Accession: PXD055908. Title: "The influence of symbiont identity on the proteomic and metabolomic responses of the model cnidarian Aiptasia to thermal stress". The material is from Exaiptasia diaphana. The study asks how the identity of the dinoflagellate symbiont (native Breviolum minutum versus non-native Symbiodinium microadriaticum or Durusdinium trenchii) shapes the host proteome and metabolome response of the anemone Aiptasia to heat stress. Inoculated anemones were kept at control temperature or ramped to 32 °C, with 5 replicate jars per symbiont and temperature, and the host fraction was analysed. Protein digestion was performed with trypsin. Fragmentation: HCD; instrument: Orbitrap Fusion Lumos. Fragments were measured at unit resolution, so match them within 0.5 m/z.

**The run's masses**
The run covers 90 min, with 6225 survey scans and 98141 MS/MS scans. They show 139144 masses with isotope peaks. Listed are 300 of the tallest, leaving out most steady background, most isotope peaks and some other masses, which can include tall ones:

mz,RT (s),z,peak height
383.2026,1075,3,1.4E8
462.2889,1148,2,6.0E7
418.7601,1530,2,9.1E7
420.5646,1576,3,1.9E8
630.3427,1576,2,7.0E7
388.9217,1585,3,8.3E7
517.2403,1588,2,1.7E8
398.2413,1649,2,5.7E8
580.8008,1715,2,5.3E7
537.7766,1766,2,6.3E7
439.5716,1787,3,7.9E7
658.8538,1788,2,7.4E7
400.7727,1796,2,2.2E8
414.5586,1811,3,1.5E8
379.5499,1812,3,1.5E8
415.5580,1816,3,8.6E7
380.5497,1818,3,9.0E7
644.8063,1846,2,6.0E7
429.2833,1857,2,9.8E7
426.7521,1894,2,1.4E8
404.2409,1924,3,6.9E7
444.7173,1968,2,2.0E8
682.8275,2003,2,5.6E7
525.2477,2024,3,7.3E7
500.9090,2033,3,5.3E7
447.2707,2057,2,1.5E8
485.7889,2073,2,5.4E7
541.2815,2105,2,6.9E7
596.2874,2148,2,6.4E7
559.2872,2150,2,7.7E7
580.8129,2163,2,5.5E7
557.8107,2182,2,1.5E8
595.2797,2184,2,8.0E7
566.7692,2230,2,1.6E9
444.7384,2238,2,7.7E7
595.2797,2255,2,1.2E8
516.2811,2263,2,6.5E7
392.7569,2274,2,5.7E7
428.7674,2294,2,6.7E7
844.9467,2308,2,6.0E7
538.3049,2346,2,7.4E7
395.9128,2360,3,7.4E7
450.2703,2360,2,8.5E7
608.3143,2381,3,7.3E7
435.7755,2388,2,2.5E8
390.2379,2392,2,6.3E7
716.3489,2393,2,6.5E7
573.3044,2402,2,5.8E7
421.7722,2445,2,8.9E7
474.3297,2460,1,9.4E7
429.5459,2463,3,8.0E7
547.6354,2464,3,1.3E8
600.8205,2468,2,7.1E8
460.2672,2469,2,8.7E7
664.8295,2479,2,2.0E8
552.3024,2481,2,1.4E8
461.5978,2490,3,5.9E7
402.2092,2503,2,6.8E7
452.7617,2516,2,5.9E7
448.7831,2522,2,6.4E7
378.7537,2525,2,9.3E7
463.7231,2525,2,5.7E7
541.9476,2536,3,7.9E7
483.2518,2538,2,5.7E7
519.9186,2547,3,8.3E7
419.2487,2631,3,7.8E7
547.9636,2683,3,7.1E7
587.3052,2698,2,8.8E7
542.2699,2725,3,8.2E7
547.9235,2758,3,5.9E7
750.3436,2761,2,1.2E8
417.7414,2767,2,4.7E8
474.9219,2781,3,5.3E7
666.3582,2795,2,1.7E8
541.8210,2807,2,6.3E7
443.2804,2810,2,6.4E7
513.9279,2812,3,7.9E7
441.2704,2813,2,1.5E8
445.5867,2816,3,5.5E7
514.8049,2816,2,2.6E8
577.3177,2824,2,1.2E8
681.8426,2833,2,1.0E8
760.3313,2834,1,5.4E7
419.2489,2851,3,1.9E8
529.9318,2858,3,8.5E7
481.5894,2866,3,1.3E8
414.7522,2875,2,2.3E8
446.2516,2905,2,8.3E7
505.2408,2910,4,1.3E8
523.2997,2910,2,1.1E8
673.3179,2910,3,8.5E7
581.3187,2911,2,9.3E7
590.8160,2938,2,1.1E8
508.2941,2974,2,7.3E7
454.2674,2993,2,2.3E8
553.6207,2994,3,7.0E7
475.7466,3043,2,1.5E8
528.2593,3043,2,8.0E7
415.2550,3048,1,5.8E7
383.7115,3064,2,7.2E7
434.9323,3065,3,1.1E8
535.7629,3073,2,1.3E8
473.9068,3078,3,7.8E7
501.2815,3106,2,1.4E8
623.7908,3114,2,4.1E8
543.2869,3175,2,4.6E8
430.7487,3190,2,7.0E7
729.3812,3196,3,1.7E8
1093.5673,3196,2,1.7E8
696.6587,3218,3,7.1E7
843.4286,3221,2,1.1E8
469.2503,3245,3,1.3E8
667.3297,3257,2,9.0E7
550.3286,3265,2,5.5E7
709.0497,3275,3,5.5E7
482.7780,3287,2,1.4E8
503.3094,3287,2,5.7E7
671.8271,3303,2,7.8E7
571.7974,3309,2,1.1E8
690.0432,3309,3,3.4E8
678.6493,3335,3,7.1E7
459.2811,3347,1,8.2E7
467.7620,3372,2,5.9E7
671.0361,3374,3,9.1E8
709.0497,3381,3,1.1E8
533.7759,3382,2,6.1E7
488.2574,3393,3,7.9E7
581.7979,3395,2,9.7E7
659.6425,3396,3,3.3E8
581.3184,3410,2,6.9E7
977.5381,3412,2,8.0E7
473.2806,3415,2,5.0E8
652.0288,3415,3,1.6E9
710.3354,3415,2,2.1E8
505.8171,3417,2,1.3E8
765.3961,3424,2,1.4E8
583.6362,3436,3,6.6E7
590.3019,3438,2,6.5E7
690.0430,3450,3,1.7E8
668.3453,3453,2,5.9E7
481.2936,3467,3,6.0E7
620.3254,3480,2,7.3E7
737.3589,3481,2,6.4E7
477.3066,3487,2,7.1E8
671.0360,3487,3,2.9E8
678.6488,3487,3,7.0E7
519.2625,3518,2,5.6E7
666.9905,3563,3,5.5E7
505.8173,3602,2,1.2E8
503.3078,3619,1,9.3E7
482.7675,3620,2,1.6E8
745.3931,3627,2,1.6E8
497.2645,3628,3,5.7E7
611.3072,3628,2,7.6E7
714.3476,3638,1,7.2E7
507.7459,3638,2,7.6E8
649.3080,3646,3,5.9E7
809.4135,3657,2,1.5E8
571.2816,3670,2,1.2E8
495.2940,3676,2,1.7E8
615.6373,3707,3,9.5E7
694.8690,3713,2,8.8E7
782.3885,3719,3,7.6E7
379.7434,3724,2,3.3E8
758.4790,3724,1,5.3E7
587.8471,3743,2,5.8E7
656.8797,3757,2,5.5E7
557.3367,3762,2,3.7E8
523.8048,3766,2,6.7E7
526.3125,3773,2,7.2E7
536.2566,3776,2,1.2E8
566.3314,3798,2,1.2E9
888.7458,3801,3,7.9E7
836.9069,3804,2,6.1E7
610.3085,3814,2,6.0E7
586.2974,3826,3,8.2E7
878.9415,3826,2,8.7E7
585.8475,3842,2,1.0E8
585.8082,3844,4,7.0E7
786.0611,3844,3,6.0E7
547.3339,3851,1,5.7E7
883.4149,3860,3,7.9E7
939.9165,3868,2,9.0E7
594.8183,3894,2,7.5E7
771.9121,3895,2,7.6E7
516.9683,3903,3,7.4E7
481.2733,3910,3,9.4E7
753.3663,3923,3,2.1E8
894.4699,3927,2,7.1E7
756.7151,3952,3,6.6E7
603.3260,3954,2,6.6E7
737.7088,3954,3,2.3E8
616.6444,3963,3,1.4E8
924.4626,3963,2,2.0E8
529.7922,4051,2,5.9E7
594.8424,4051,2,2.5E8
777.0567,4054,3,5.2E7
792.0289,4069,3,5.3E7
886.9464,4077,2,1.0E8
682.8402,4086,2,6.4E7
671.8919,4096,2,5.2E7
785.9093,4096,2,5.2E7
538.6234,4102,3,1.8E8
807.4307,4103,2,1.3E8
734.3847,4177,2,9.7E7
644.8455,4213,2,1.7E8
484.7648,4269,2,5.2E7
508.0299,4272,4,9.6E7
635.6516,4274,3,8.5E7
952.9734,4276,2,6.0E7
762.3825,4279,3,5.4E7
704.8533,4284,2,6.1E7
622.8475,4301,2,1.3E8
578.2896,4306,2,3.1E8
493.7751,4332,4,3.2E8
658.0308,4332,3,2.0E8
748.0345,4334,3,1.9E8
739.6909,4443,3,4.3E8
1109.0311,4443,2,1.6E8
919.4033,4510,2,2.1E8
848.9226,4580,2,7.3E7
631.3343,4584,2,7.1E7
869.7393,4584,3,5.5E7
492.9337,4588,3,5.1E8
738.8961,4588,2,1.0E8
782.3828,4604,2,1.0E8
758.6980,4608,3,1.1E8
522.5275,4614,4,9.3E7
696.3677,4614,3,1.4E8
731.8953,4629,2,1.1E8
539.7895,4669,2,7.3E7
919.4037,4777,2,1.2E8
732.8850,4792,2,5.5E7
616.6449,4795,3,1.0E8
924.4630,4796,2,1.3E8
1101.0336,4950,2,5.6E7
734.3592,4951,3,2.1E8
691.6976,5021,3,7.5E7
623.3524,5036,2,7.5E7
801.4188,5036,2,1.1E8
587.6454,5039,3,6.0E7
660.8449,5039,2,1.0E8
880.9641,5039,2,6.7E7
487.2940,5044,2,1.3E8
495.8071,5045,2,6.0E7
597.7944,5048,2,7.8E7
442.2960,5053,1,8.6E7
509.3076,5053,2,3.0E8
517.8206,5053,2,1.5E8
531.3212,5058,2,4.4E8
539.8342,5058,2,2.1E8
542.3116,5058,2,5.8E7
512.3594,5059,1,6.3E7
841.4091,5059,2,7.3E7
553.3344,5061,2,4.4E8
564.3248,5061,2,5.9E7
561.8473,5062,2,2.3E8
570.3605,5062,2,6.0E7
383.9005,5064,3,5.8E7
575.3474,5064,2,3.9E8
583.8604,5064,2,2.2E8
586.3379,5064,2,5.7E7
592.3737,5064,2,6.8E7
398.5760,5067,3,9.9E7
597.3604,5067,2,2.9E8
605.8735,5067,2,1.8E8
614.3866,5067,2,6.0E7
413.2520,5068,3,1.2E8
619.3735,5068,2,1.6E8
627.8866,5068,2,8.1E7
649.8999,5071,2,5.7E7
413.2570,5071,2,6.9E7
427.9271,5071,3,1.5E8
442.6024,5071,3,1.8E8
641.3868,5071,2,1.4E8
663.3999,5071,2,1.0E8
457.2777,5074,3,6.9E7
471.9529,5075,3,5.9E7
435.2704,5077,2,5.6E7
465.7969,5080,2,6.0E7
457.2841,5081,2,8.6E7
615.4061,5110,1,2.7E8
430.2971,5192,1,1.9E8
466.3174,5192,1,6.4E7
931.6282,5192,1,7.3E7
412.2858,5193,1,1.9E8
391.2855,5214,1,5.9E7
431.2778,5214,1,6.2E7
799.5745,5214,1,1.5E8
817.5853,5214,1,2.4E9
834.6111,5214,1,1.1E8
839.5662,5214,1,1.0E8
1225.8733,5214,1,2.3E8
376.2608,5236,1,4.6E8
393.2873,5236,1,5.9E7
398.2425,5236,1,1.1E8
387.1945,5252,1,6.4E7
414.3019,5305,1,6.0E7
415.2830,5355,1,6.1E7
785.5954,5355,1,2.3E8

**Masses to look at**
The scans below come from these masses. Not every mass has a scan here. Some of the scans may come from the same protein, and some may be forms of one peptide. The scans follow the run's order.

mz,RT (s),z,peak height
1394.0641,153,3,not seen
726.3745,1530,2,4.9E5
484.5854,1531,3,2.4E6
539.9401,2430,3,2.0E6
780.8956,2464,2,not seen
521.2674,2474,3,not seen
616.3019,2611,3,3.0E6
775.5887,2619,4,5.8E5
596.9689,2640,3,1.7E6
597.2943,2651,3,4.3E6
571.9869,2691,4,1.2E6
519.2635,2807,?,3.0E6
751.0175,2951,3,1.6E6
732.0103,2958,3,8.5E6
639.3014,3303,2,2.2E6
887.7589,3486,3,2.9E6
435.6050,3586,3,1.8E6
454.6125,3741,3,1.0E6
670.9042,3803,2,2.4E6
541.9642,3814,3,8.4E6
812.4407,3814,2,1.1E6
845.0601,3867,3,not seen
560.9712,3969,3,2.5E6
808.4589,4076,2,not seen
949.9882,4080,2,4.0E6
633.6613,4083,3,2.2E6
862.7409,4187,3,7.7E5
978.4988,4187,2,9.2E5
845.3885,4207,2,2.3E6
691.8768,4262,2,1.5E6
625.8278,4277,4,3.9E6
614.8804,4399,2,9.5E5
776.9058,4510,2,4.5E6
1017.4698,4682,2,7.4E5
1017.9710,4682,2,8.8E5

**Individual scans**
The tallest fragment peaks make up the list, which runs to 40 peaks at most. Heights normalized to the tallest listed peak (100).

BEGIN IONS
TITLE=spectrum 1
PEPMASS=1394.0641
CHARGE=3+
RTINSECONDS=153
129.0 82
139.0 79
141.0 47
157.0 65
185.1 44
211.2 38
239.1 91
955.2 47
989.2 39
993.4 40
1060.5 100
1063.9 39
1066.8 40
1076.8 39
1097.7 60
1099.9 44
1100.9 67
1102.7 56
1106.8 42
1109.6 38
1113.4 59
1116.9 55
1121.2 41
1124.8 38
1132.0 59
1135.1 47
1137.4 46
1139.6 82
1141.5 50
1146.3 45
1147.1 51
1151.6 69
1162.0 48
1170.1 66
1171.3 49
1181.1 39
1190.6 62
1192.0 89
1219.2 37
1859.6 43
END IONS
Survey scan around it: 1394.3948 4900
First choice: none found

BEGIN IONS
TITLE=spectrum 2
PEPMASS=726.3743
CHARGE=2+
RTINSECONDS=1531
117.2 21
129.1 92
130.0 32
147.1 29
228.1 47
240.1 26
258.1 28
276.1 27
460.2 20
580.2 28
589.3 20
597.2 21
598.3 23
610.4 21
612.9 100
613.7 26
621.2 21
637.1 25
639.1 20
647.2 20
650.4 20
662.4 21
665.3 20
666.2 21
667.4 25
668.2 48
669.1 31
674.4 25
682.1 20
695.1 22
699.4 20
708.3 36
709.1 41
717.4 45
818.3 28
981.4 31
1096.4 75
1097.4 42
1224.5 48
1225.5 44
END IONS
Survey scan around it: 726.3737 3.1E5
First choice: VQKDYTQEAIEK, probability 99%
From: Enoyl-CoA delta isomerase 1, mitochondrial (A0A913X8H1)
Fragment annotation:
147.1 → y1
276.1 → y2
460.2 → y4
589.3 → y5
818.3 → y7
981.4 → y8
1096.4 → y9
1224.5 → y10
612.9 → y10²⁺
228.1 → b2
129.1 → y1-H2O
258.1 → y2-H2O
699.4 → y6-H2O
717.4 → parent-H2O²⁺
1097.4 → y9 M+1
1225.5 → y10 M+1

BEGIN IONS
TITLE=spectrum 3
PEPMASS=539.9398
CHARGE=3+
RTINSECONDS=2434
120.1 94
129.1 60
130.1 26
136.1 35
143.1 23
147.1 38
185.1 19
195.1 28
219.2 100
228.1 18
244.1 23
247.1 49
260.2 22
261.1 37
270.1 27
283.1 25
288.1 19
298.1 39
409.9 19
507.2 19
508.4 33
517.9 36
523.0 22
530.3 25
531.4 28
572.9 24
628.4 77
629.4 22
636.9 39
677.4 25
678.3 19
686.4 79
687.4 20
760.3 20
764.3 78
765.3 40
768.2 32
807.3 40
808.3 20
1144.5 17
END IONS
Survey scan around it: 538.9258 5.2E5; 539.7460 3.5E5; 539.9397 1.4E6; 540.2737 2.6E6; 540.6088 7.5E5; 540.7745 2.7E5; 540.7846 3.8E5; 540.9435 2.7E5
First choice: VFVQEGAH[+57.0215]DAFVNK, probability 50%; VFVQEGAHD[+57.0215]AFVNK, probability 20%
From: Aldehyde dehydrogenase domain-containing protein (A0A913Y784), if the peptide is right
Fragment annotation for the first candidate:
147.1 → y1
261.1 → y2
507.2 → y4
508.4 → y9²⁺
1144.5 → y10
572.9 → y10²⁺
636.9 → y11²⁺
686.4 → y12²⁺
760.3 → y13²⁺
247.1 → b2
129.1 → y1-H2O
244.1 → y2-NH3
677.4 → y12-H2O²⁺
219.2 → a2
120.1 → imm. F

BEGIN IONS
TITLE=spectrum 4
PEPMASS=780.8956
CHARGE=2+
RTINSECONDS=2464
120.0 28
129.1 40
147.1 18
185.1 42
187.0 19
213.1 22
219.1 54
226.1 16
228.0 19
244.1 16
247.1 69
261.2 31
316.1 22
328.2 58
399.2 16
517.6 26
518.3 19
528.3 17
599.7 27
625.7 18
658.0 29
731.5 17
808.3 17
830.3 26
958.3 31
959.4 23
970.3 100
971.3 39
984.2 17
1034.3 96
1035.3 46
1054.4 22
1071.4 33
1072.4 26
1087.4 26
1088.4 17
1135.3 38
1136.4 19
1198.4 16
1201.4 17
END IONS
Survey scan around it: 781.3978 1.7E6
First choice: VFVQEGAHDAFVNK, probability 99%
From: Aldehyde dehydrogenase domain-containing protein (A0A913Y784)
Fragment annotation:
147.1 → y1
261.2 → y2
830.3 → y7
958.3 → y9
1087.4 → y10
658.0 → y12²⁺
731.5 → y13²⁺
247.1 → b2
1054.4 → b10
1201.4 → b11
1198.4 → y11-NH3
328.2 → b3-H2O
219.1 → a2
120.0 → imm. F
959.4 → y9 M+1
1088.4 → y10 M+1

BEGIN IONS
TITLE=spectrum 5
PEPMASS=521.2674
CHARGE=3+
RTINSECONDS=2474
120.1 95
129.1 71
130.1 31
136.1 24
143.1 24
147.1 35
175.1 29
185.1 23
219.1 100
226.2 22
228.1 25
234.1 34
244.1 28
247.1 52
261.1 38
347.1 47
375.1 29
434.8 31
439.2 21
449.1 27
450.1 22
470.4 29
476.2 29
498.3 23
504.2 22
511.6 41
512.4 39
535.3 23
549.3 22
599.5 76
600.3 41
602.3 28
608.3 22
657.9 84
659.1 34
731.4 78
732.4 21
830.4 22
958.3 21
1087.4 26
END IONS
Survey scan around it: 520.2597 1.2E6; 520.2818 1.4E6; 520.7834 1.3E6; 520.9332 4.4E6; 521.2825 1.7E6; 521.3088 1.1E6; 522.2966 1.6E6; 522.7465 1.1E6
First choice: VFVQEGAHDAFVNK isolated at M+1, probability 99%
From: Aldehyde dehydrogenase domain-containing protein (A0A913Y784)
Fragment annotation:
147.1 → y1
261.1 → y2
347.1 → y6²⁺
830.4 → y7
958.3 → y9
1087.4 → y10
608.3 → y11²⁺
657.9 → y12²⁺
439.2 → y12³⁺
731.4 → y13²⁺
247.1 → b2
434.8 → b8²⁺
129.1 → y1-H2O
244.1 → y2-NH3
535.3 → y10-H2O²⁺
219.1 → a2
120.1 → imm. F

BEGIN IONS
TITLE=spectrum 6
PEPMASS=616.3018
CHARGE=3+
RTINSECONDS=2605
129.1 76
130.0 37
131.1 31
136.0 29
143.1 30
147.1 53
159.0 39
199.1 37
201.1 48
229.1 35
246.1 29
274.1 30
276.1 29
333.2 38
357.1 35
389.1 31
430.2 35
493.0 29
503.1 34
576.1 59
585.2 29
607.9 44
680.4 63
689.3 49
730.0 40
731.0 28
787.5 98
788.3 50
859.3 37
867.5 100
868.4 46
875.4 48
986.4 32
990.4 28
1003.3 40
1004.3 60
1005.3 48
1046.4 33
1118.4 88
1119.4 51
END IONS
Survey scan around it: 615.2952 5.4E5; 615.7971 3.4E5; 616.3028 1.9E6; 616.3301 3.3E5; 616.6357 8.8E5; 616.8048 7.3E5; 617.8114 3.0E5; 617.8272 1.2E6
First choice: IC[+57.0215]DVAEGDKAD[+57.0215]IDAAVK, probability 60%; IC[+57.0215]DVAEGDKADID[+57.0215]AAVK, probability 10%
From: Aldehyde dehydrogenase domain-containing protein (A0A913Y784), if the peptide is right
Fragment annotation for the first candidate:
147.1 → y1
246.1 → y2
503.1 → y5
859.3 → y8
430.2 → y8²⁺
680.4 → y13²⁺
730.0 → y14²⁺
787.5 → y15²⁺
867.5 → y16²⁺
274.1 → b2
389.1 → b3
129.1 → y1-H2O

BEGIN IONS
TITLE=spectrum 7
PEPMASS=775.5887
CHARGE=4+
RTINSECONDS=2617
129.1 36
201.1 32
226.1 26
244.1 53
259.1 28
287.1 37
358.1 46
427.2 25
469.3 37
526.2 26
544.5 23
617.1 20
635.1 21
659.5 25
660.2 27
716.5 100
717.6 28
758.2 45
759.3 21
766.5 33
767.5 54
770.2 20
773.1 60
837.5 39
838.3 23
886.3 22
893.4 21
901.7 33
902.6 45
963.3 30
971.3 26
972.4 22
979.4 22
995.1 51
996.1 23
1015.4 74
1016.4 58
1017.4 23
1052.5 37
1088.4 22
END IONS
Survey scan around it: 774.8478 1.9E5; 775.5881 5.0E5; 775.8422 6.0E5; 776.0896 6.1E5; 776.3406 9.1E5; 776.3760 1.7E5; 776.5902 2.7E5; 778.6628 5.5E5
First choice: EVM[+15.9949]C[+57.0215]VM[+15.9949]QSNGEEEILDDSDC[+57.0215]KEPKPK, probability 90%
From: Peptidase M12B domain-containing protein (A0A913XMS5)
Fragment annotation:
244.1 → y2
469.3 → y4
886.3 → y7
1088.4 → y9
660.2 → y11²⁺
716.5 → y12²⁺
773.1 → y13²⁺
837.5 → y14²⁺
901.7 → y15²⁺
995.1 → y17²⁺
635.1 → b5
129.1 → y1-H2O
226.1 → y2-H2O
358.1 → b3-H2O
617.1 → b5-H2O
201.1 → a2

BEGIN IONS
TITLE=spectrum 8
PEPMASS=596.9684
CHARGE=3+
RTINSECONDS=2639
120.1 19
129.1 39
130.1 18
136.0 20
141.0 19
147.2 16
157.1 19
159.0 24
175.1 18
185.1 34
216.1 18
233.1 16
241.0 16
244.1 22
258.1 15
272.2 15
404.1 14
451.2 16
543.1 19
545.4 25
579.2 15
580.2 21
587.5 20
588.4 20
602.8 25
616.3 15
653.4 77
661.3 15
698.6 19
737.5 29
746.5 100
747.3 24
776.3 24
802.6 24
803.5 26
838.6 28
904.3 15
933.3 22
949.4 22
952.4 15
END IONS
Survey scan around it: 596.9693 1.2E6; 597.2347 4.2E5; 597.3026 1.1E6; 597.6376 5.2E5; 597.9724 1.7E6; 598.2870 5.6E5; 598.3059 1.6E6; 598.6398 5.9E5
First choice: LAIWTDNAKDQEGATR, probability 99%
From: Eukaryotic translation initiation factor 4E (A0A913WQ88)
Fragment annotation:
175.1 → y1
404.1 → y4
661.3 → y6
776.3 → y7
904.3 → y8
545.4 → y10²⁺
602.8 → y11²⁺
653.4 → y12²⁺
746.5 → y13²⁺
838.6 → y15²⁺
185.1 → b2
157.1 → a2 or y1-H2O
159.0 → imm. W

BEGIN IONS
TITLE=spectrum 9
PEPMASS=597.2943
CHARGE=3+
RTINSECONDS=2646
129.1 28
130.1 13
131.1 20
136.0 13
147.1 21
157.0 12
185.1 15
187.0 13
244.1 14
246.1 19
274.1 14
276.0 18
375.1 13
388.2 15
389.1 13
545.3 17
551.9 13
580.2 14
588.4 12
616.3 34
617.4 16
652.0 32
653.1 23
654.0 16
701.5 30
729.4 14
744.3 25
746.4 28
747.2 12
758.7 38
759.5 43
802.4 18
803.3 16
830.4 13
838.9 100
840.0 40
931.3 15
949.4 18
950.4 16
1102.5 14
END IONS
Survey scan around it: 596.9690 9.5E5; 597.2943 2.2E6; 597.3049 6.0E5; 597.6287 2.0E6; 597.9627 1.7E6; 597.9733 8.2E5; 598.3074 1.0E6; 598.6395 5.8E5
First choice: IC[+57.0215]DVAEGDKADIDAAVK, probability 99%
From: Aldehyde dehydrogenase domain-containing protein (A0A913Y784)
Fragment annotation:
147.1 → y1
246.1 → y2
388.2 → y4
616.3 → y6
802.4 → y8
1102.5 → y11
551.9 → y11²⁺
652.0 → y13²⁺
701.5 → y14²⁺
758.7 → y15²⁺
838.9 → y16²⁺
274.1 → b2
129.1 → y1-H2O
617.4 → y6 M+1

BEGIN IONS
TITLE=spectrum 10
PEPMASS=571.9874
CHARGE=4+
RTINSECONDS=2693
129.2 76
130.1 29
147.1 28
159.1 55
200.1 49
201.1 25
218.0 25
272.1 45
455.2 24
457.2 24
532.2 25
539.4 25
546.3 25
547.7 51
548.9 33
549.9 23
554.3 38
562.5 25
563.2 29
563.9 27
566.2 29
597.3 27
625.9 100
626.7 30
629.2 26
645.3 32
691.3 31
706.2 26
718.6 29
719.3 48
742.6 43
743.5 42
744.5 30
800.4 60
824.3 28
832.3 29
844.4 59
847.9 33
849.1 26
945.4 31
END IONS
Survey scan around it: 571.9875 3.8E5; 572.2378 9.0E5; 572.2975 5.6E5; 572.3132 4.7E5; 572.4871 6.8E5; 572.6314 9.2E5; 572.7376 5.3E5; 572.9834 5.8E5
First choice: GC[+57.0215]GVGC[+57.0215]GGGSWGVC[+57.0215]DLC[+57.0215]HHPR, probability 99%
From: Uncharacterized protein (A0A913WR13)
Fragment annotation:
272.1 → y2
546.3 → y4
706.2 → y5
547.7 → y8²⁺
597.3 → y9²⁺
625.9 → y10²⁺
847.9 → y15²⁺
218.0 → b2
200.1 → b2-H2O
563.2 → a6
159.1 → imm. W

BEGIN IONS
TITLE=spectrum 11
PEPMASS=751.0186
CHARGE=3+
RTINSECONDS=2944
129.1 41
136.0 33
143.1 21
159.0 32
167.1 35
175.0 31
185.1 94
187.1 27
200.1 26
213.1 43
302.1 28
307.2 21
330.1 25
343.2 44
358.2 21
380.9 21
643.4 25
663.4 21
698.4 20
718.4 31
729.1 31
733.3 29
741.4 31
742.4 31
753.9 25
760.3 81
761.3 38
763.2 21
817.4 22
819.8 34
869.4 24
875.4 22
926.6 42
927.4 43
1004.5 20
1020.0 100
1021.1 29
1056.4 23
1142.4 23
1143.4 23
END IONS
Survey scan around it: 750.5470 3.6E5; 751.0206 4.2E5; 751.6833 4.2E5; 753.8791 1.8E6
First choice: LVSVDVDQC[+57.0215]TSD[+57.0215]DPC[+57.0215]SLKR, probability 55%; LVSVDVD[+57.0215]QC[+57.0215]TSDDPC[+57.0215]SLKR, probability 10%; LVSVDVDQC[+57.0215]TSDD[+57.0215]PC[+57.0215]SLKR, probability 5%
From: MD-2-related lipid-recognition domain-containing protein (A0A913XQG8), if the peptide is right
Fragment annotation for the first candidate:
175.0 → y1
663.4 → y5
760.3 → y6
380.9 → y6²⁺
875.4 → y7
698.4 → y11²⁺
819.8 → y13²⁺
869.4 → y14²⁺
926.6 → y15²⁺
1020.0 → y17²⁺
213.1 → b2
307.2 → b6²⁺
185.1 → a2
761.3 → y6 M+1

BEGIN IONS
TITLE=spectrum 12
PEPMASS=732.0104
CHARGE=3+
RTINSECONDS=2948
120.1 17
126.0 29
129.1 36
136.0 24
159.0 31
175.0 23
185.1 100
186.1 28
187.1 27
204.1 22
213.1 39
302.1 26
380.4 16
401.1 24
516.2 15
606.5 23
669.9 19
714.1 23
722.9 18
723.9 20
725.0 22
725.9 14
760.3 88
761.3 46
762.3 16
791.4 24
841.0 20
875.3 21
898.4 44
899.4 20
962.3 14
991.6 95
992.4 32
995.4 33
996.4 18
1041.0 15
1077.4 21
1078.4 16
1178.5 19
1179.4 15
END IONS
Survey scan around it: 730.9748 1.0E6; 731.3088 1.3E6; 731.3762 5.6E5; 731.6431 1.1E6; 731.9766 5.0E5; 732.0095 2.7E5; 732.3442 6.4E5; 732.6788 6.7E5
First choice: LVSVDVDQC[+57.0215]TSDDPC[+57.0215]SLKR, probability 99%
From: MD-2-related lipid-recognition domain-containing protein (A0A913XQG8)
Fragment annotation:
175.0 → y1
760.3 → y6
875.3 → y7
1077.4 → y9
1178.5 → y10
669.9 → y11²⁺
791.4 → y13²⁺
841.0 → y14²⁺
898.4 → y15²⁺
991.6 → y17²⁺
1041.0 → y18²⁺
213.1 → b2
185.1 → a2
761.3 → y6 M+1
1078.4 → y9 M+1
1179.4 → y10 M+1

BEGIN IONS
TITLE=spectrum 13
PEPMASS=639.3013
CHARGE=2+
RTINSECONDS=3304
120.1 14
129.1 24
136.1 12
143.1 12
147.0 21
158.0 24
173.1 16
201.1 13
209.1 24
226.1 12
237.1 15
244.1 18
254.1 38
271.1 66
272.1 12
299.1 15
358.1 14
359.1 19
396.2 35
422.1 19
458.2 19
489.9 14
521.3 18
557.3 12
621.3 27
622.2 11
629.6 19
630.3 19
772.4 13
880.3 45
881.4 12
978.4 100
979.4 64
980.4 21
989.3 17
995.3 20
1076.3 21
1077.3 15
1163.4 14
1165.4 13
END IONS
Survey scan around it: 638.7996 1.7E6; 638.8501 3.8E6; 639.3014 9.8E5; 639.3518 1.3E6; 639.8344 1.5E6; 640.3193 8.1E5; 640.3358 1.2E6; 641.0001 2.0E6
First choice: LSSGC[+57.0215]DYSLFK isolated at M+1, probability 99%
From: Eukaryotic translation initiation factor 4E (A0A913WQ88)
Fragment annotation:
147.0 → y1
772.4 → y6
989.3 → y8
1076.3 → y9
1163.4 → y10
201.1 → b2
129.1 → y1-H2O
173.1 → a2
629.6 → parent-H2O²⁺
120.1 → imm. F
136.1 → imm. Y
1077.3 → y9 M+1

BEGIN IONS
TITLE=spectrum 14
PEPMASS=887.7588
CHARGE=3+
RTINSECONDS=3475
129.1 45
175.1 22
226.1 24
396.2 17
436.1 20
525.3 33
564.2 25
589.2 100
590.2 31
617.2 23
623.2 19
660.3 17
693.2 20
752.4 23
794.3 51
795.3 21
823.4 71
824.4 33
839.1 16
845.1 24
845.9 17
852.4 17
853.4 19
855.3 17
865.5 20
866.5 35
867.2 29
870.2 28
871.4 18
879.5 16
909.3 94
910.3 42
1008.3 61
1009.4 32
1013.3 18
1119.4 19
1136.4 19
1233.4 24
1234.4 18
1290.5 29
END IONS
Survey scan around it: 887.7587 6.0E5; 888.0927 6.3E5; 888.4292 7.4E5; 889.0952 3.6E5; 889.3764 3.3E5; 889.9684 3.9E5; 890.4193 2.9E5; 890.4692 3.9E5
First choice: KLGNPLETC[+57.0215]TEQGPQVDTEQFNR, probability 99%
From: Aldehyde dehydrogenase domain-containing protein (A0A913Y784)
Fragment annotation:
175.1 → y1
436.1 → y3
564.2 → y4
693.2 → y5
794.3 → y6
909.3 → y7
1008.3 → y8
1136.4 → y9
1233.4 → y10
617.2 → y10²⁺
1290.5 → y11
623.2 → b6
752.4 → b7
853.4 → b8
1013.3 → b9
1119.4 → y9-NH3
396.2 → b4-NH3
795.3 → y6 M+1
910.3 → y7 M+1
1009.4 → y8 M+1
1234.4 → y10 M+1

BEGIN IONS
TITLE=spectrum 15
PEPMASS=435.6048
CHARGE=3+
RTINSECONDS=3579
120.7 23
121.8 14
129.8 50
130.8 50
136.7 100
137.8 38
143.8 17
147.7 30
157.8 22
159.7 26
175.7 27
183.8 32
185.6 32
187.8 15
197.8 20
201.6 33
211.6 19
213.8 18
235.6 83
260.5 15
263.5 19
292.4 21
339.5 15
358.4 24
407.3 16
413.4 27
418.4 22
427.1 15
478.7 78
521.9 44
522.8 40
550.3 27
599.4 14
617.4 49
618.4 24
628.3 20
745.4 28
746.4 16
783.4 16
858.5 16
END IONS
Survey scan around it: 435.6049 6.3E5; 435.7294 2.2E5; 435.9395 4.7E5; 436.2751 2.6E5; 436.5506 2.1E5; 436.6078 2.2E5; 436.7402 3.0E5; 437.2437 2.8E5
First choice: YVSPIKPLFIK, probability 99%
From: JmjC domain-containing protein (A0A913Y2M2)
Fragment annotation:
407.3 → y3
617.4 → y5
745.4 → y6
858.5 → y7
478.7 → y8²⁺
521.9 → y9²⁺
618.4 → y5 M+1
746.4 → y6 M+1

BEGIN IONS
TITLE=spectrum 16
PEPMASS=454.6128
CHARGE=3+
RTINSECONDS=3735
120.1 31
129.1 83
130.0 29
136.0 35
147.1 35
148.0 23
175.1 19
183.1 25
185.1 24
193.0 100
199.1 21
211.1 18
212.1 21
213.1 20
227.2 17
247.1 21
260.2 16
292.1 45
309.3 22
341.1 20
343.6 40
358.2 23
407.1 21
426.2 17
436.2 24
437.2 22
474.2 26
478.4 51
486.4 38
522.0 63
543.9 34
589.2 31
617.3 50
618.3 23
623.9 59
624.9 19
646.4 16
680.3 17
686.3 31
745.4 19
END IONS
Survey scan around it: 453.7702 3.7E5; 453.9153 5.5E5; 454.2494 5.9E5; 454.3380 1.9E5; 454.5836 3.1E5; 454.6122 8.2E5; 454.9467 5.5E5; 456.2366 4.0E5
First choice: [+57.0215]-YVSPIKPLFIK, probability 75%
From: JmjC domain-containing protein (A0A913Y2M2), if the peptide is right
Fragment annotation:
147.1 → y1
260.2 → y2
522.0 → y9²⁺
129.1 → y1-H2O
193.0 → a1
292.1 → a2
309.3 → y5²⁺ or b5²⁺
407.1 → b3 or y3
478.4 → y8²⁺ or b8²⁺
617.3 → y5 or b5
745.4 → b6 or y6
120.1 → imm. F
136.0 → imm. Y

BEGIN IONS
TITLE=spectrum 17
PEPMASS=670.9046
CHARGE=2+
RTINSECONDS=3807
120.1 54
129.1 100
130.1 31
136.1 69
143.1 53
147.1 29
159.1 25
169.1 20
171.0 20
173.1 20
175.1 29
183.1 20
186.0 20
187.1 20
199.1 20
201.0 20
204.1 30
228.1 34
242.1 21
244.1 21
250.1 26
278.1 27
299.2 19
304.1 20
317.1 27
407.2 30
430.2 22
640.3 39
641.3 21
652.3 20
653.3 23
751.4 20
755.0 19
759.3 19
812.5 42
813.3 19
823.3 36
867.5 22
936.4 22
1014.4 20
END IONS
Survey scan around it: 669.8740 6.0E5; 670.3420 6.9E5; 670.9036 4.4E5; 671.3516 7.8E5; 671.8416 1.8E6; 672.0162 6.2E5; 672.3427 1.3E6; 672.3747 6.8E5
First choice: AVGVM[+15.9949]VQPLIIGK, probability 99%
From: Uncharacterized protein (A0A913WPB1)
Fragment annotation:
147.1 → y1
204.1 → y2
317.1 → y3
430.2 → y4
640.3 → y6
867.5 → y8
1014.4 → y9
171.0 → b2
228.1 → b3
129.1 → y1-H2O
186.0 → y2-H2O
187.1 → y2-NH3
751.4 → y7-NH3
143.1 → a2
299.2 → a4 or y3-H2O
641.3 → y6 M+1

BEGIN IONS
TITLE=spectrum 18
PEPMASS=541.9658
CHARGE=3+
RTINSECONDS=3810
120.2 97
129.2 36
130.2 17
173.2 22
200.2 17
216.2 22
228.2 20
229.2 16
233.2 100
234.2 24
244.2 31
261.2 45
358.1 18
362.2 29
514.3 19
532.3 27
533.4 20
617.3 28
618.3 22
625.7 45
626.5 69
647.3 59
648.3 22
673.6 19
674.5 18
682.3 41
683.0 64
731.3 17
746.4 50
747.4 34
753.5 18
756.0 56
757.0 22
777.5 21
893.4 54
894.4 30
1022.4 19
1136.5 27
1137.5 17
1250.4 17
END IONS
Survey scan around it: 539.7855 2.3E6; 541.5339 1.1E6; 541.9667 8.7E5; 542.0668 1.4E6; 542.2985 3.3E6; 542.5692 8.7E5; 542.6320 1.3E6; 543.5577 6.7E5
First choice: IFINNEFVDAVSKK, probability 98%
From: Aldehyde dehydrogenase domain-containing protein (A0A913Y784)
Fragment annotation:
362.2 → y3
532.3 → y5
647.3 → y6
746.4 → y7
893.4 → y8
1022.4 → y9
1136.5 → y10
625.7 → y11²⁺
682.3 → y12²⁺
756.0 → y13²⁺
261.2 → b2
731.3 → b6
514.3 → y5-H2O
233.2 → a2
120.2 → imm. F
648.3 → y6 M+1
894.4 → y8 M+1
1137.5 → y10 M+1

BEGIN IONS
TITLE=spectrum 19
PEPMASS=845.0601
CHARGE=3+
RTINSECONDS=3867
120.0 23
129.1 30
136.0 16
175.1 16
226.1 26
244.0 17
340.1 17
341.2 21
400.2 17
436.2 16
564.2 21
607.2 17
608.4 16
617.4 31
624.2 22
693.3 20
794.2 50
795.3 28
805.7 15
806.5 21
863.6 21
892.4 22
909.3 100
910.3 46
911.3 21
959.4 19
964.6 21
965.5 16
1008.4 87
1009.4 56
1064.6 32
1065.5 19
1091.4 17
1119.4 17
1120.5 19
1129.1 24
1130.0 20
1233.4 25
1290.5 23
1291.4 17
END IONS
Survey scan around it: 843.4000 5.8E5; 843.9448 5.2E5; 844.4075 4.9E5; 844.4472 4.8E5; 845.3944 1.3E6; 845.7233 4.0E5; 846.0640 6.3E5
Relative to scan 14, this peptide measures about 128.10 Da lighter. Recurring here: scan 14's y4, y5, y6, y7, y8, y10, y10²⁺ and y11. Moved by the same mass: scan 14's b7 to 624.2 (b6 here).
First choice: LGNPLETC[+57.0215]TEQGPQVDTEQFNR, probability 90%
From: Aldehyde dehydrogenase domain-containing protein (A0A913Y784)
Fragment annotation:
175.1 → y1
436.2 → y3
564.2 → y4
693.3 → y5
794.2 → y6
909.3 → y7
1008.4 → y8
1233.4 → y10
617.4 → y10²⁺
1290.5 → y11
624.2 → b6
892.4 → y7-NH3
1119.4 → y9-NH3
607.2 → b6-NH3
120.0 → imm. F
795.3 → y6 M+1
910.3 → y7 M+1
1009.4 → y8 M+1
1291.4 → y11 M+1

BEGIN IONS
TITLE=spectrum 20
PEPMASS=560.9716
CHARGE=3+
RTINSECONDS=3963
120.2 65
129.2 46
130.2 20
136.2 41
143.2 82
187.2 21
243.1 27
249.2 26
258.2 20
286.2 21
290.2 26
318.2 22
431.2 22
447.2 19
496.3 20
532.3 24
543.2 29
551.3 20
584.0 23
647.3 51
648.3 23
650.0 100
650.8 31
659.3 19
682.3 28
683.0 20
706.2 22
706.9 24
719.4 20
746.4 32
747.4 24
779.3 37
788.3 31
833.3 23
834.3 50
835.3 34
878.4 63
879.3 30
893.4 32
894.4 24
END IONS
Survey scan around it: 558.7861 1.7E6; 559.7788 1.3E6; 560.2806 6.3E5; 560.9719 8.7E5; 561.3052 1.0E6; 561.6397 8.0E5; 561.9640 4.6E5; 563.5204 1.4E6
Compared with scan 18, this peptide measures about 57.02 Da heavier. Recurring here: scan 18's y5, y6, y7, y8 and y12²⁺. Moved by the same mass: scan 18's b2 to 318.2, b6 to 788.3.
First choice: [+57.0215]-IFINNEFVDAVSKK, probability 70%
From: Aldehyde dehydrogenase domain-containing protein (A0A913Y784), if the peptide is right
Fragment annotation:
532.3 → y5
647.3 → y6
746.4 → y7
893.4 → y8
447.2 → y8²⁺
682.3 → y12²⁺
318.2 → b2
431.2 → b3
659.3 → b5
788.3 → b6
258.2 → y2-NH3
143.2 → a1
290.2 → a2
120.2 → imm. F
648.3 → y6 M+1

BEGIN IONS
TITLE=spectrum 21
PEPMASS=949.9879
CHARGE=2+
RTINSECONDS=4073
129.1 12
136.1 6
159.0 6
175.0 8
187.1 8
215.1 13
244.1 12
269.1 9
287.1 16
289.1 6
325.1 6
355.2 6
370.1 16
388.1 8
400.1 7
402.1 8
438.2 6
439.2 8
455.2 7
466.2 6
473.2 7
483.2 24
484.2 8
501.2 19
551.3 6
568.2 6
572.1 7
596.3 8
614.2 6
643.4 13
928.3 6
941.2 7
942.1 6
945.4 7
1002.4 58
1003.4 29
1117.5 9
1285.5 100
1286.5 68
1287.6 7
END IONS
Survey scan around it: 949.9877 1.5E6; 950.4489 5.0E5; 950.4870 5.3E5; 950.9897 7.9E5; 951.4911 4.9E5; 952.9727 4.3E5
First choice: ITGQTIPADGPYFVYTR, probability 99%
From: Aldehyde dehydrogenase domain-containing protein (A0A913Y784)
Fragment annotation:
175.0 → y1
439.2 → y3
945.4 → y7
1002.4 → y8
1117.5 → y9
1285.5 → y11
643.4 → y11²⁺
215.1 → b2
400.1 → b4
501.2 → b5
614.2 → b6
483.2 → b5-H2O
596.3 → b6-H2O
187.1 → a2
244.1 → a3
473.2 → a5
136.1 → imm. Y
1003.4 → y8 M+1
1286.5 → y11 M+1

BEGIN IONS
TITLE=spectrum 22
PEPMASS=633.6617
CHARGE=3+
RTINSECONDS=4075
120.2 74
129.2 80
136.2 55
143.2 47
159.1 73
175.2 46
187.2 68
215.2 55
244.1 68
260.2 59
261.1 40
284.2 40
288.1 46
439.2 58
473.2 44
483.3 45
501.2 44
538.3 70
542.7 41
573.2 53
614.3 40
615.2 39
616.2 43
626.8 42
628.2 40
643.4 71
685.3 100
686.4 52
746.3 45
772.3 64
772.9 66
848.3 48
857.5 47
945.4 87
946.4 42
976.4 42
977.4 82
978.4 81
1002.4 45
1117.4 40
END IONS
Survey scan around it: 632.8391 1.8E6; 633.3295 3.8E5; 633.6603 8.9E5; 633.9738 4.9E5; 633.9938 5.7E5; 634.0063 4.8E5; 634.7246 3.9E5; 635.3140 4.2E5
The same neutral mass as scan 21, at another charge and at about the same time. Recurring here: scan 21's b5, b6, y1, y3, y7, y8, y9 and y11²⁺.
First choice: ITGQTIPADGPYFVYTR, probability 99%
From: Aldehyde dehydrogenase domain-containing protein (A0A913Y784)
Fragment annotation:
175.2 → y1
439.2 → y3
538.3 → y4
685.3 → y5
848.3 → y6
945.4 → y7
1002.4 → y8
1117.4 → y9
643.4 → y11²⁺
215.2 → b2
501.2 → b5
614.3 → b6
187.2 → a2
244.1 → a3
120.2 → imm. F
136.2 → imm. Y
686.4 → y5 M+1
946.4 → y7 M+1

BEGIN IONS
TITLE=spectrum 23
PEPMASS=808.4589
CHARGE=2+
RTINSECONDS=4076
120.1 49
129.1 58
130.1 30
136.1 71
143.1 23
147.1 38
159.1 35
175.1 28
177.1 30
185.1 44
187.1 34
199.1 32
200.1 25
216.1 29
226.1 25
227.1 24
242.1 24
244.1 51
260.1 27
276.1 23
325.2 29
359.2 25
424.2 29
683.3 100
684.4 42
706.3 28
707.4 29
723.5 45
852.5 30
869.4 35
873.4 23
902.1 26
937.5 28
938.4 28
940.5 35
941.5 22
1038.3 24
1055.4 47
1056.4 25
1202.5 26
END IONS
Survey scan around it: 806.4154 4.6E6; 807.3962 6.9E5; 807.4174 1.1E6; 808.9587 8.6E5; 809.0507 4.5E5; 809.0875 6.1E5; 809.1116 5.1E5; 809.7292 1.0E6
First choice: IAQTFDASVPQVVLK, probability 99%
From: JmjC domain-containing protein (A0A913Y463)
Fragment annotation:
147.1 → y1
260.1 → y2
359.2 → y3
683.3 → y6
869.4 → y8
940.5 → y9
1055.4 → y10
1202.5 → y11
185.1 → b2
129.1 → y1-H2O
242.1 → y2-H2O
852.5 → y8-NH3
707.4 → y13-H2O²⁺
120.1 → imm. F
684.4 → y6 M+1
941.5 → y9 M+1
1056.4 → y10 M+1

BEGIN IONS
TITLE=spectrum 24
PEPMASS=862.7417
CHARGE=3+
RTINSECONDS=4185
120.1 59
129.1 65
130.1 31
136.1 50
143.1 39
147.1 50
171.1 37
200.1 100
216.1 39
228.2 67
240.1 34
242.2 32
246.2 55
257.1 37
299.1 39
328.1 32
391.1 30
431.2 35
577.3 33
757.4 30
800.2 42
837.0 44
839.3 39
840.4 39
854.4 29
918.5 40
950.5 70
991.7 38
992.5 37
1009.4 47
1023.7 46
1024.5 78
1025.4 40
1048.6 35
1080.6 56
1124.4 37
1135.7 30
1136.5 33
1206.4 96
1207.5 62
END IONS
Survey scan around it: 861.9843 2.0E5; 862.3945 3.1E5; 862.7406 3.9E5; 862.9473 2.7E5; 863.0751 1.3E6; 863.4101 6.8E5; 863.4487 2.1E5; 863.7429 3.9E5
First choice: VAQQLFGDVDM[+15.9949]NKDGLFDESDVK, probability 99%
From: JmjC domain-containing protein (A0A913Y2M2)
Fragment annotation:
147.1 → y1
246.2 → y2
577.3 → y5
839.3 → y7
1009.4 → y9
1124.4 → y10
757.4 → y13²⁺
950.5 → y17²⁺
1080.6 → y19²⁺
171.1 → b2
299.1 → b3
129.1 → y1-H2O
228.2 → y2-H2O
1135.7 → y20-H2O²⁺
143.1 → a2
120.1 → imm. F

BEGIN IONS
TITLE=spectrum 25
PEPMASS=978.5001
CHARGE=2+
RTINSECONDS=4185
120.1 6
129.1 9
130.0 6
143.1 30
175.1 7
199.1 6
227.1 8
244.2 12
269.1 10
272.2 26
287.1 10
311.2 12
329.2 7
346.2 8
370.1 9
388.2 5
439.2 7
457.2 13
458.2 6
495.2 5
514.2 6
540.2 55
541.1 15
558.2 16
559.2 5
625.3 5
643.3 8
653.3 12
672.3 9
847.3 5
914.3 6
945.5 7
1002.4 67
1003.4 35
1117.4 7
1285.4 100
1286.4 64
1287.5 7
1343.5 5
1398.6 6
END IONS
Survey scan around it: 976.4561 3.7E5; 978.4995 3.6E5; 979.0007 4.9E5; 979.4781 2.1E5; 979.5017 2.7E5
Relative to scan 22, this peptide measures about 57.02 Da heavier. The peaks in common include that scan's y1, y7, y8 and y9. Shifted by that mass: that scan's b2 to 272.2, b5 to 558.2.
First choice: [+57.0215]-ITGQTIPADGPYFVYTR, probability 70%
From: Aldehyde dehydrogenase domain-containing protein (A0A913Y784), if the peptide is right
Fragment annotation:
175.1 → y1
945.5 → y7
1002.4 → y8
1117.4 → y9
1285.4 → y11
1398.6 → y12
272.2 → b2
329.2 → b3
457.2 → b4
558.2 → b5
311.2 → b3-H2O
540.2 → b5-H2O
653.3 → b6-H2O
143.1 → a1
244.2 → a2
120.1 → imm. F
458.2 → b4 M+1
1003.4 → y8 M+1
1286.4 → y11 M+1

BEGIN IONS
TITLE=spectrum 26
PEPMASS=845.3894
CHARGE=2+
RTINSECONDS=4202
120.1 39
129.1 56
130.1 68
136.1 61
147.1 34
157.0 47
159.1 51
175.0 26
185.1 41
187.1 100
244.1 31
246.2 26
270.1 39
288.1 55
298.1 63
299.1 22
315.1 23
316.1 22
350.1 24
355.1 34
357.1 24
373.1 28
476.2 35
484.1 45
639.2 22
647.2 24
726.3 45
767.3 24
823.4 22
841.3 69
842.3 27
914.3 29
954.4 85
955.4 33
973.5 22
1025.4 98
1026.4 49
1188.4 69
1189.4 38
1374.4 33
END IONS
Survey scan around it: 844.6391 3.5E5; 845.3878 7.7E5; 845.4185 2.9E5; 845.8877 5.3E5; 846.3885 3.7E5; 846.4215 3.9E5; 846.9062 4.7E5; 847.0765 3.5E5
First choice: EWGEYALDSYTEVK, probability 99%
From: Aldehyde dehydrogenase domain-containing protein (A0A913Y784)
Fragment annotation:
147.1 → y1
246.2 → y2
476.2 → y4
639.2 → y5
726.3 → y6
841.3 → y7
954.4 → y8
1025.4 → y9
1188.4 → y10
1374.4 → y12
373.1 → b3
129.1 → y1-H2O
357.1 → y3-H2O
823.4 → y7-H2O
298.1 → b2-H2O
355.1 → b3-H2O
484.1 → b4-H2O
647.2 → b5-H2O
288.1 → a2
136.1 → imm. Y
159.1 → imm. W
842.3 → y7 M+1
955.4 → y8 M+1
1026.4 → y9 M+1
1189.4 → y10 M+1

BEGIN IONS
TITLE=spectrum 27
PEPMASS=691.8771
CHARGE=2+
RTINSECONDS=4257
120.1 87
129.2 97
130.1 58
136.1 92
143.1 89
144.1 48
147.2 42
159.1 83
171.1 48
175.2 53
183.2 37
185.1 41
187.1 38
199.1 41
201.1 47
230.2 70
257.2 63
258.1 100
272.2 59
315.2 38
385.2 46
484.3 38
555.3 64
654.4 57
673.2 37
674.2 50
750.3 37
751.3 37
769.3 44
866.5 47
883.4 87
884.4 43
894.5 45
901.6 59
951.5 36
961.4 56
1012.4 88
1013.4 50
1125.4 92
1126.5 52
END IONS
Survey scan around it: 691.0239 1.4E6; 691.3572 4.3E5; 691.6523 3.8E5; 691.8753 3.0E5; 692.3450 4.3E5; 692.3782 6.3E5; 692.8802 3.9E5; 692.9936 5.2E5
First choice: WALENDVAVIPR, probability 99%
From: JmjC domain-containing protein (A0A913Y463)
Fragment annotation:
175.2 → y1
272.2 → y2
385.2 → y3
484.3 → y4
555.3 → y5
654.4 → y6
769.3 → y7
883.4 → y8
1012.4 → y9
1125.4 → y10
258.1 → b2
230.2 → a2
884.4 → y8 M+1
1013.4 → y9 M+1
1126.5 → y10 M+1

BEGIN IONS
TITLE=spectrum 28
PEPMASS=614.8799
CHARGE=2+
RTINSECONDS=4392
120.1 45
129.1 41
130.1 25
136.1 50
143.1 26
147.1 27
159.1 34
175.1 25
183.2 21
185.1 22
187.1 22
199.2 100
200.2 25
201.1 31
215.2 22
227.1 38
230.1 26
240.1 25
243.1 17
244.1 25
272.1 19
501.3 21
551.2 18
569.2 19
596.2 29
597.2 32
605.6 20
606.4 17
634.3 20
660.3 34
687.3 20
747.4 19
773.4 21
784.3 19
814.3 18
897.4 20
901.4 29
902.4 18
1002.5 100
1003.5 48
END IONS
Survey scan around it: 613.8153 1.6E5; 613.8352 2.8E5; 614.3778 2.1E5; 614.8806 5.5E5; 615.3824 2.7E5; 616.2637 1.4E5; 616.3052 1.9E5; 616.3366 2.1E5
First choice: LITGAISALIEK, probability 80%
From: J domain-containing protein (A0A913XRN2), if the peptide is right
Fragment annotation:
147.1 → y1
660.3 → y6
773.4 → y7
901.4 → y9
1002.5 → y10
227.1 → b2
569.2 → b6
551.2 → b6-H2O
199.2 → a2
605.6 → parent-H2O²⁺
902.4 → y9 M+1
1003.5 → y10 M+1

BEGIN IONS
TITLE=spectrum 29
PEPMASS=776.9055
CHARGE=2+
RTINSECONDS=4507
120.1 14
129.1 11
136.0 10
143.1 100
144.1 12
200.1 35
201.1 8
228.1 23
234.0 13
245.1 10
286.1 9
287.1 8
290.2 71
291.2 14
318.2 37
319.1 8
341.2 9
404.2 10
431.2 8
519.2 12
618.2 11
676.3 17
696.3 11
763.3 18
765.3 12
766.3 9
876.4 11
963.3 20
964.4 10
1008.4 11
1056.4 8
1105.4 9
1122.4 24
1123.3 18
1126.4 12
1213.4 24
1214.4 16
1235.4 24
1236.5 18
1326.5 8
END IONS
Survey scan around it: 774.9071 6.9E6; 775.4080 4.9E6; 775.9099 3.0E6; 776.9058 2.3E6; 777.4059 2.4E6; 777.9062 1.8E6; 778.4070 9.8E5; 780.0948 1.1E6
First choice: [+57.0215]-IFINNEFVDAVSK, probability 70%
From: Aldehyde dehydrogenase domain-containing protein (A0A913Y784), if the peptide is right
Fragment annotation:
234.0 → y2
404.2 → y4
519.2 → y5
618.2 → y6
765.3 → y7
1008.4 → y9
1122.4 → y10
1235.4 → y11
318.2 → b2
431.2 → b3
876.4 → y8-H2O
1105.4 → y10-NH3
143.1 → a1
290.2 → a2
120.1 → imm. F
1123.3 → y10 M+1
1236.5 → y11 M+1

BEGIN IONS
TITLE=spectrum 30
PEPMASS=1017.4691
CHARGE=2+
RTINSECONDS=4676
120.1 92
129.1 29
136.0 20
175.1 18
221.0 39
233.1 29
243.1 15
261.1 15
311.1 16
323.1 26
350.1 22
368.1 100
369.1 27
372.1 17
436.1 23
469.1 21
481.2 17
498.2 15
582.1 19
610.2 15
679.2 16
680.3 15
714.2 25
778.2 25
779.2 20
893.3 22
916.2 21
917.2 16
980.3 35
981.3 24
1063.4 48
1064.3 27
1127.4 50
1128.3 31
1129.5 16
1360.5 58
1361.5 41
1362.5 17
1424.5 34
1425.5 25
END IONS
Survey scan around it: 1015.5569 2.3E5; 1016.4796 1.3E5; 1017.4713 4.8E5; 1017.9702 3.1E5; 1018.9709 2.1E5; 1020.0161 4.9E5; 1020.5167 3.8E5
First choice: GYFIEPTVFSDVQDNM[+15.9949]R, probability 99%
From: Aldehyde dehydrogenase domain-containing protein (A0A913Y784)
Fragment annotation:
175.1 → y1
436.1 → y3
679.2 → y5
778.2 → y6
893.3 → y7
980.3 → y8
1127.4 → y9
1424.5 → y12
221.0 → b2
368.1 → b3
481.2 → b4
610.2 → b5
350.1 → b3-H2O
582.1 → a5
120.1 → imm. F
136.0 → imm. Y
369.1 → b3 M+1
981.3 → y8 M+1
1128.3 → y9 M+1
1425.5 → y12 M+1

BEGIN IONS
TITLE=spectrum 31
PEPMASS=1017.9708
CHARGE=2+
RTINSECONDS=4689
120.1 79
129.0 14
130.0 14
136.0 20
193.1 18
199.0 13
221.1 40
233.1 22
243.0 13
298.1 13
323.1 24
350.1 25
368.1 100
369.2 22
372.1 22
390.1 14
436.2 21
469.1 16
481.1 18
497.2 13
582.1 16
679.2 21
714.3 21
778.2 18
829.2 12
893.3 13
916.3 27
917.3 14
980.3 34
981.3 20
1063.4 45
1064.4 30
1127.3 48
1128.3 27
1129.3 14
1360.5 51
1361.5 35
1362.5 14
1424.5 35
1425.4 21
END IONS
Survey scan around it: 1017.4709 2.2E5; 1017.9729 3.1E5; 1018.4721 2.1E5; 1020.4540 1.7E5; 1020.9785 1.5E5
First choice: GYFIEPTVFSDVQDNM[+15.9949]R isolated at M+1, probability 99%
From: Aldehyde dehydrogenase domain-containing protein (A0A913Y784)
Fragment annotation:
436.2 → y3
679.2 → y5
778.2 → y6
893.3 → y7
980.3 → y8
1127.3 → y9
1424.5 → y12
221.1 → b2
368.1 → b3
481.1 → b4
350.1 → b3-H2O
193.1 → a2
582.1 → a5
120.1 → imm. F
136.0 → imm. Y
369.2 → b3 M+1
981.3 → y8 M+1
1128.3 → y9 M+1
1425.4 → y12 M+1

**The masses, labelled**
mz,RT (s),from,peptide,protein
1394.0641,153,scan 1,unknown,-
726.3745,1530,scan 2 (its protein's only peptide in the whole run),VQKDYTQEAIEK,"Enoyl-CoA delta isomerase 1, mitochondrial (A0A913X8H1) (rests on one peptide)"
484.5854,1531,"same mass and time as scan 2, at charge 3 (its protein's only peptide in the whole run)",VQKDYTQEAIEK,"Enoyl-CoA delta isomerase 1, mitochondrial (A0A913X8H1) (rests on one peptide)"
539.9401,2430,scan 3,VFVQEGAH[+57.0215]DAFVNK (only a guess),"Aldehyde dehydrogenase domain-containing protein (A0A913Y784), if the peptide is right"
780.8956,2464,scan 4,VFVQEGAHDAFVNK,Aldehyde dehydrogenase domain-containing protein (A0A913Y784)
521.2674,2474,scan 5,VFVQEGAHDAFVNK isolated at M+1,Aldehyde dehydrogenase domain-containing protein (A0A913Y784)
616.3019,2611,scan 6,IC[+57.0215]DVAEGDKAD[+57.0215]IDAAVK (uncertain),"Aldehyde dehydrogenase domain-containing protein (A0A913Y784), if the peptide is right"
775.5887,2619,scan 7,EVM[+15.9949]C[+57.0215]VM[+15.9949]QSNGEEEILDDSDC[+57.0215]KEPKPK,Peptidase M12B domain-containing protein (A0A913XMS5)
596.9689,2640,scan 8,LAIWTDNAKDQEGATR,Eukaryotic translation initiation factor 4E (A0A913WQ88)
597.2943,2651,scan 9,IC[+57.0215]DVAEGDKADIDAAVK,Aldehyde dehydrogenase domain-containing protein (A0A913Y784)
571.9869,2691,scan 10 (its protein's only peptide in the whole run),GC[+57.0215]GVGC[+57.0215]GGGSWGVC[+57.0215]DLC[+57.0215]HHPR,Uncharacterized protein (A0A913WR13) (rests on one peptide)
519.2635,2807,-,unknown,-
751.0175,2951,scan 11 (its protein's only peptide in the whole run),LVSVDVDQC[+57.0215]TSD[+57.0215]DPC[+57.0215]SLKR (uncertain),"MD-2-related lipid-recognition domain-containing protein (A0A913XQG8), if the peptide is right (rests on one peptide)"
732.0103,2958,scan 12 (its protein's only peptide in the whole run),LVSVDVDQC[+57.0215]TSDDPC[+57.0215]SLKR,MD-2-related lipid-recognition domain-containing protein (A0A913XQG8) (rests on one peptide)
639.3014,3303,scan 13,LSSGC[+57.0215]DYSLFK isolated at M+1,Eukaryotic translation initiation factor 4E (A0A913WQ88)
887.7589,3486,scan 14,KLGNPLETC[+57.0215]TEQGPQVDTEQFNR,Aldehyde dehydrogenase domain-containing protein (A0A913Y784)
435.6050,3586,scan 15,YVSPIKPLFIK,JmjC domain-containing protein (A0A913Y2M2)
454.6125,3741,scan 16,[+57.0215]-YVSPIKPLFIK (uncertain),"JmjC domain-containing protein (A0A913Y2M2), if the peptide is right"
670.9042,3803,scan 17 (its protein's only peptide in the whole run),AVGVM[+15.9949]VQPLIIGK,Uncharacterized protein (A0A913WPB1) (rests on one peptide)
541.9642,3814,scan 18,IFINNEFVDAVSKK,Aldehyde dehydrogenase domain-containing protein (A0A913Y784)
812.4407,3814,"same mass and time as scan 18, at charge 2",IFINNEFVDAVSKK,Aldehyde dehydrogenase domain-containing protein (A0A913Y784)
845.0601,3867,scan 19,LGNPLETC[+57.0215]TEQGPQVDTEQFNR,Aldehyde dehydrogenase domain-containing protein (A0A913Y784)
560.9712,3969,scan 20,[+57.0215]-IFINNEFVDAVSKK (uncertain),"Aldehyde dehydrogenase domain-containing protein (A0A913Y784), if the peptide is right"
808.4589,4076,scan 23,IAQTFDASVPQVVLK,JmjC domain-containing protein (A0A913Y463)
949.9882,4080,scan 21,ITGQTIPADGPYFVYTR,Aldehyde dehydrogenase domain-containing protein (A0A913Y784)
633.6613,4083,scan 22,ITGQTIPADGPYFVYTR,Aldehyde dehydrogenase domain-containing protein (A0A913Y784)
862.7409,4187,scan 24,VAQQLFGDVDM[+15.9949]NKDGLFDESDVK,JmjC domain-containing protein (A0A913Y2M2)
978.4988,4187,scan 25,[+57.0215]-ITGQTIPADGPYFVYTR (uncertain),"Aldehyde dehydrogenase domain-containing protein (A0A913Y784), if the peptide is right"
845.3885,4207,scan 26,EWGEYALDSYTEVK,Aldehyde dehydrogenase domain-containing protein (A0A913Y784)
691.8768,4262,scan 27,WALENDVAVIPR,JmjC domain-containing protein (A0A913Y463)
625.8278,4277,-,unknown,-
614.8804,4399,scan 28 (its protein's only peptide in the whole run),LITGAISALIEK (uncertain),"J domain-containing protein (A0A913XRN2), if the peptide is right (rests on one peptide)"
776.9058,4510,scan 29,[+57.0215]-IFINNEFVDAVSK (uncertain),"Aldehyde dehydrogenase domain-containing protein (A0A913Y784), if the peptide is right"
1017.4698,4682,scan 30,GYFIEPTVFSDVQDNM[+15.9949]R,Aldehyde dehydrogenase domain-containing protein (A0A913Y784)
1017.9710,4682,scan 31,GYFIEPTVFSDVQDNM[+15.9949]R isolated at M+1,Aldehyde dehydrogenase domain-containing protein (A0A913Y784)

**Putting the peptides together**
- Scans 4, 5, 9, 14, 18, 19, 21, 22, 26, 30 and 31: 8 peptides of Aldehyde dehydrogenase domain-containing protein (A0A913Y784). These scans cover residues 11-24, 37-53, 127-143, 296-309, 318-340, 366-382 and 464-477 of its 488 residues. Scans 3, 6, 20, 25 and 29 may belong here too.
- Scans 8 and 13: 2 peptides of Eukaryotic translation initiation factor 4E (A0A913WQ88). These scans cover residues 88-98 and 166-181 of its 220 residues.
- Scans 15 and 24: 2 peptides of JmjC domain-containing protein (A0A913Y2M2). These scans cover residues 65-75 and 369-391 of its 436 residues. Scan 16 may belong here too.
- Scans 23 and 27: 2 peptides of JmjC domain-containing protein (A0A913Y463). These scans cover residues 623-649 of its 1073 residues.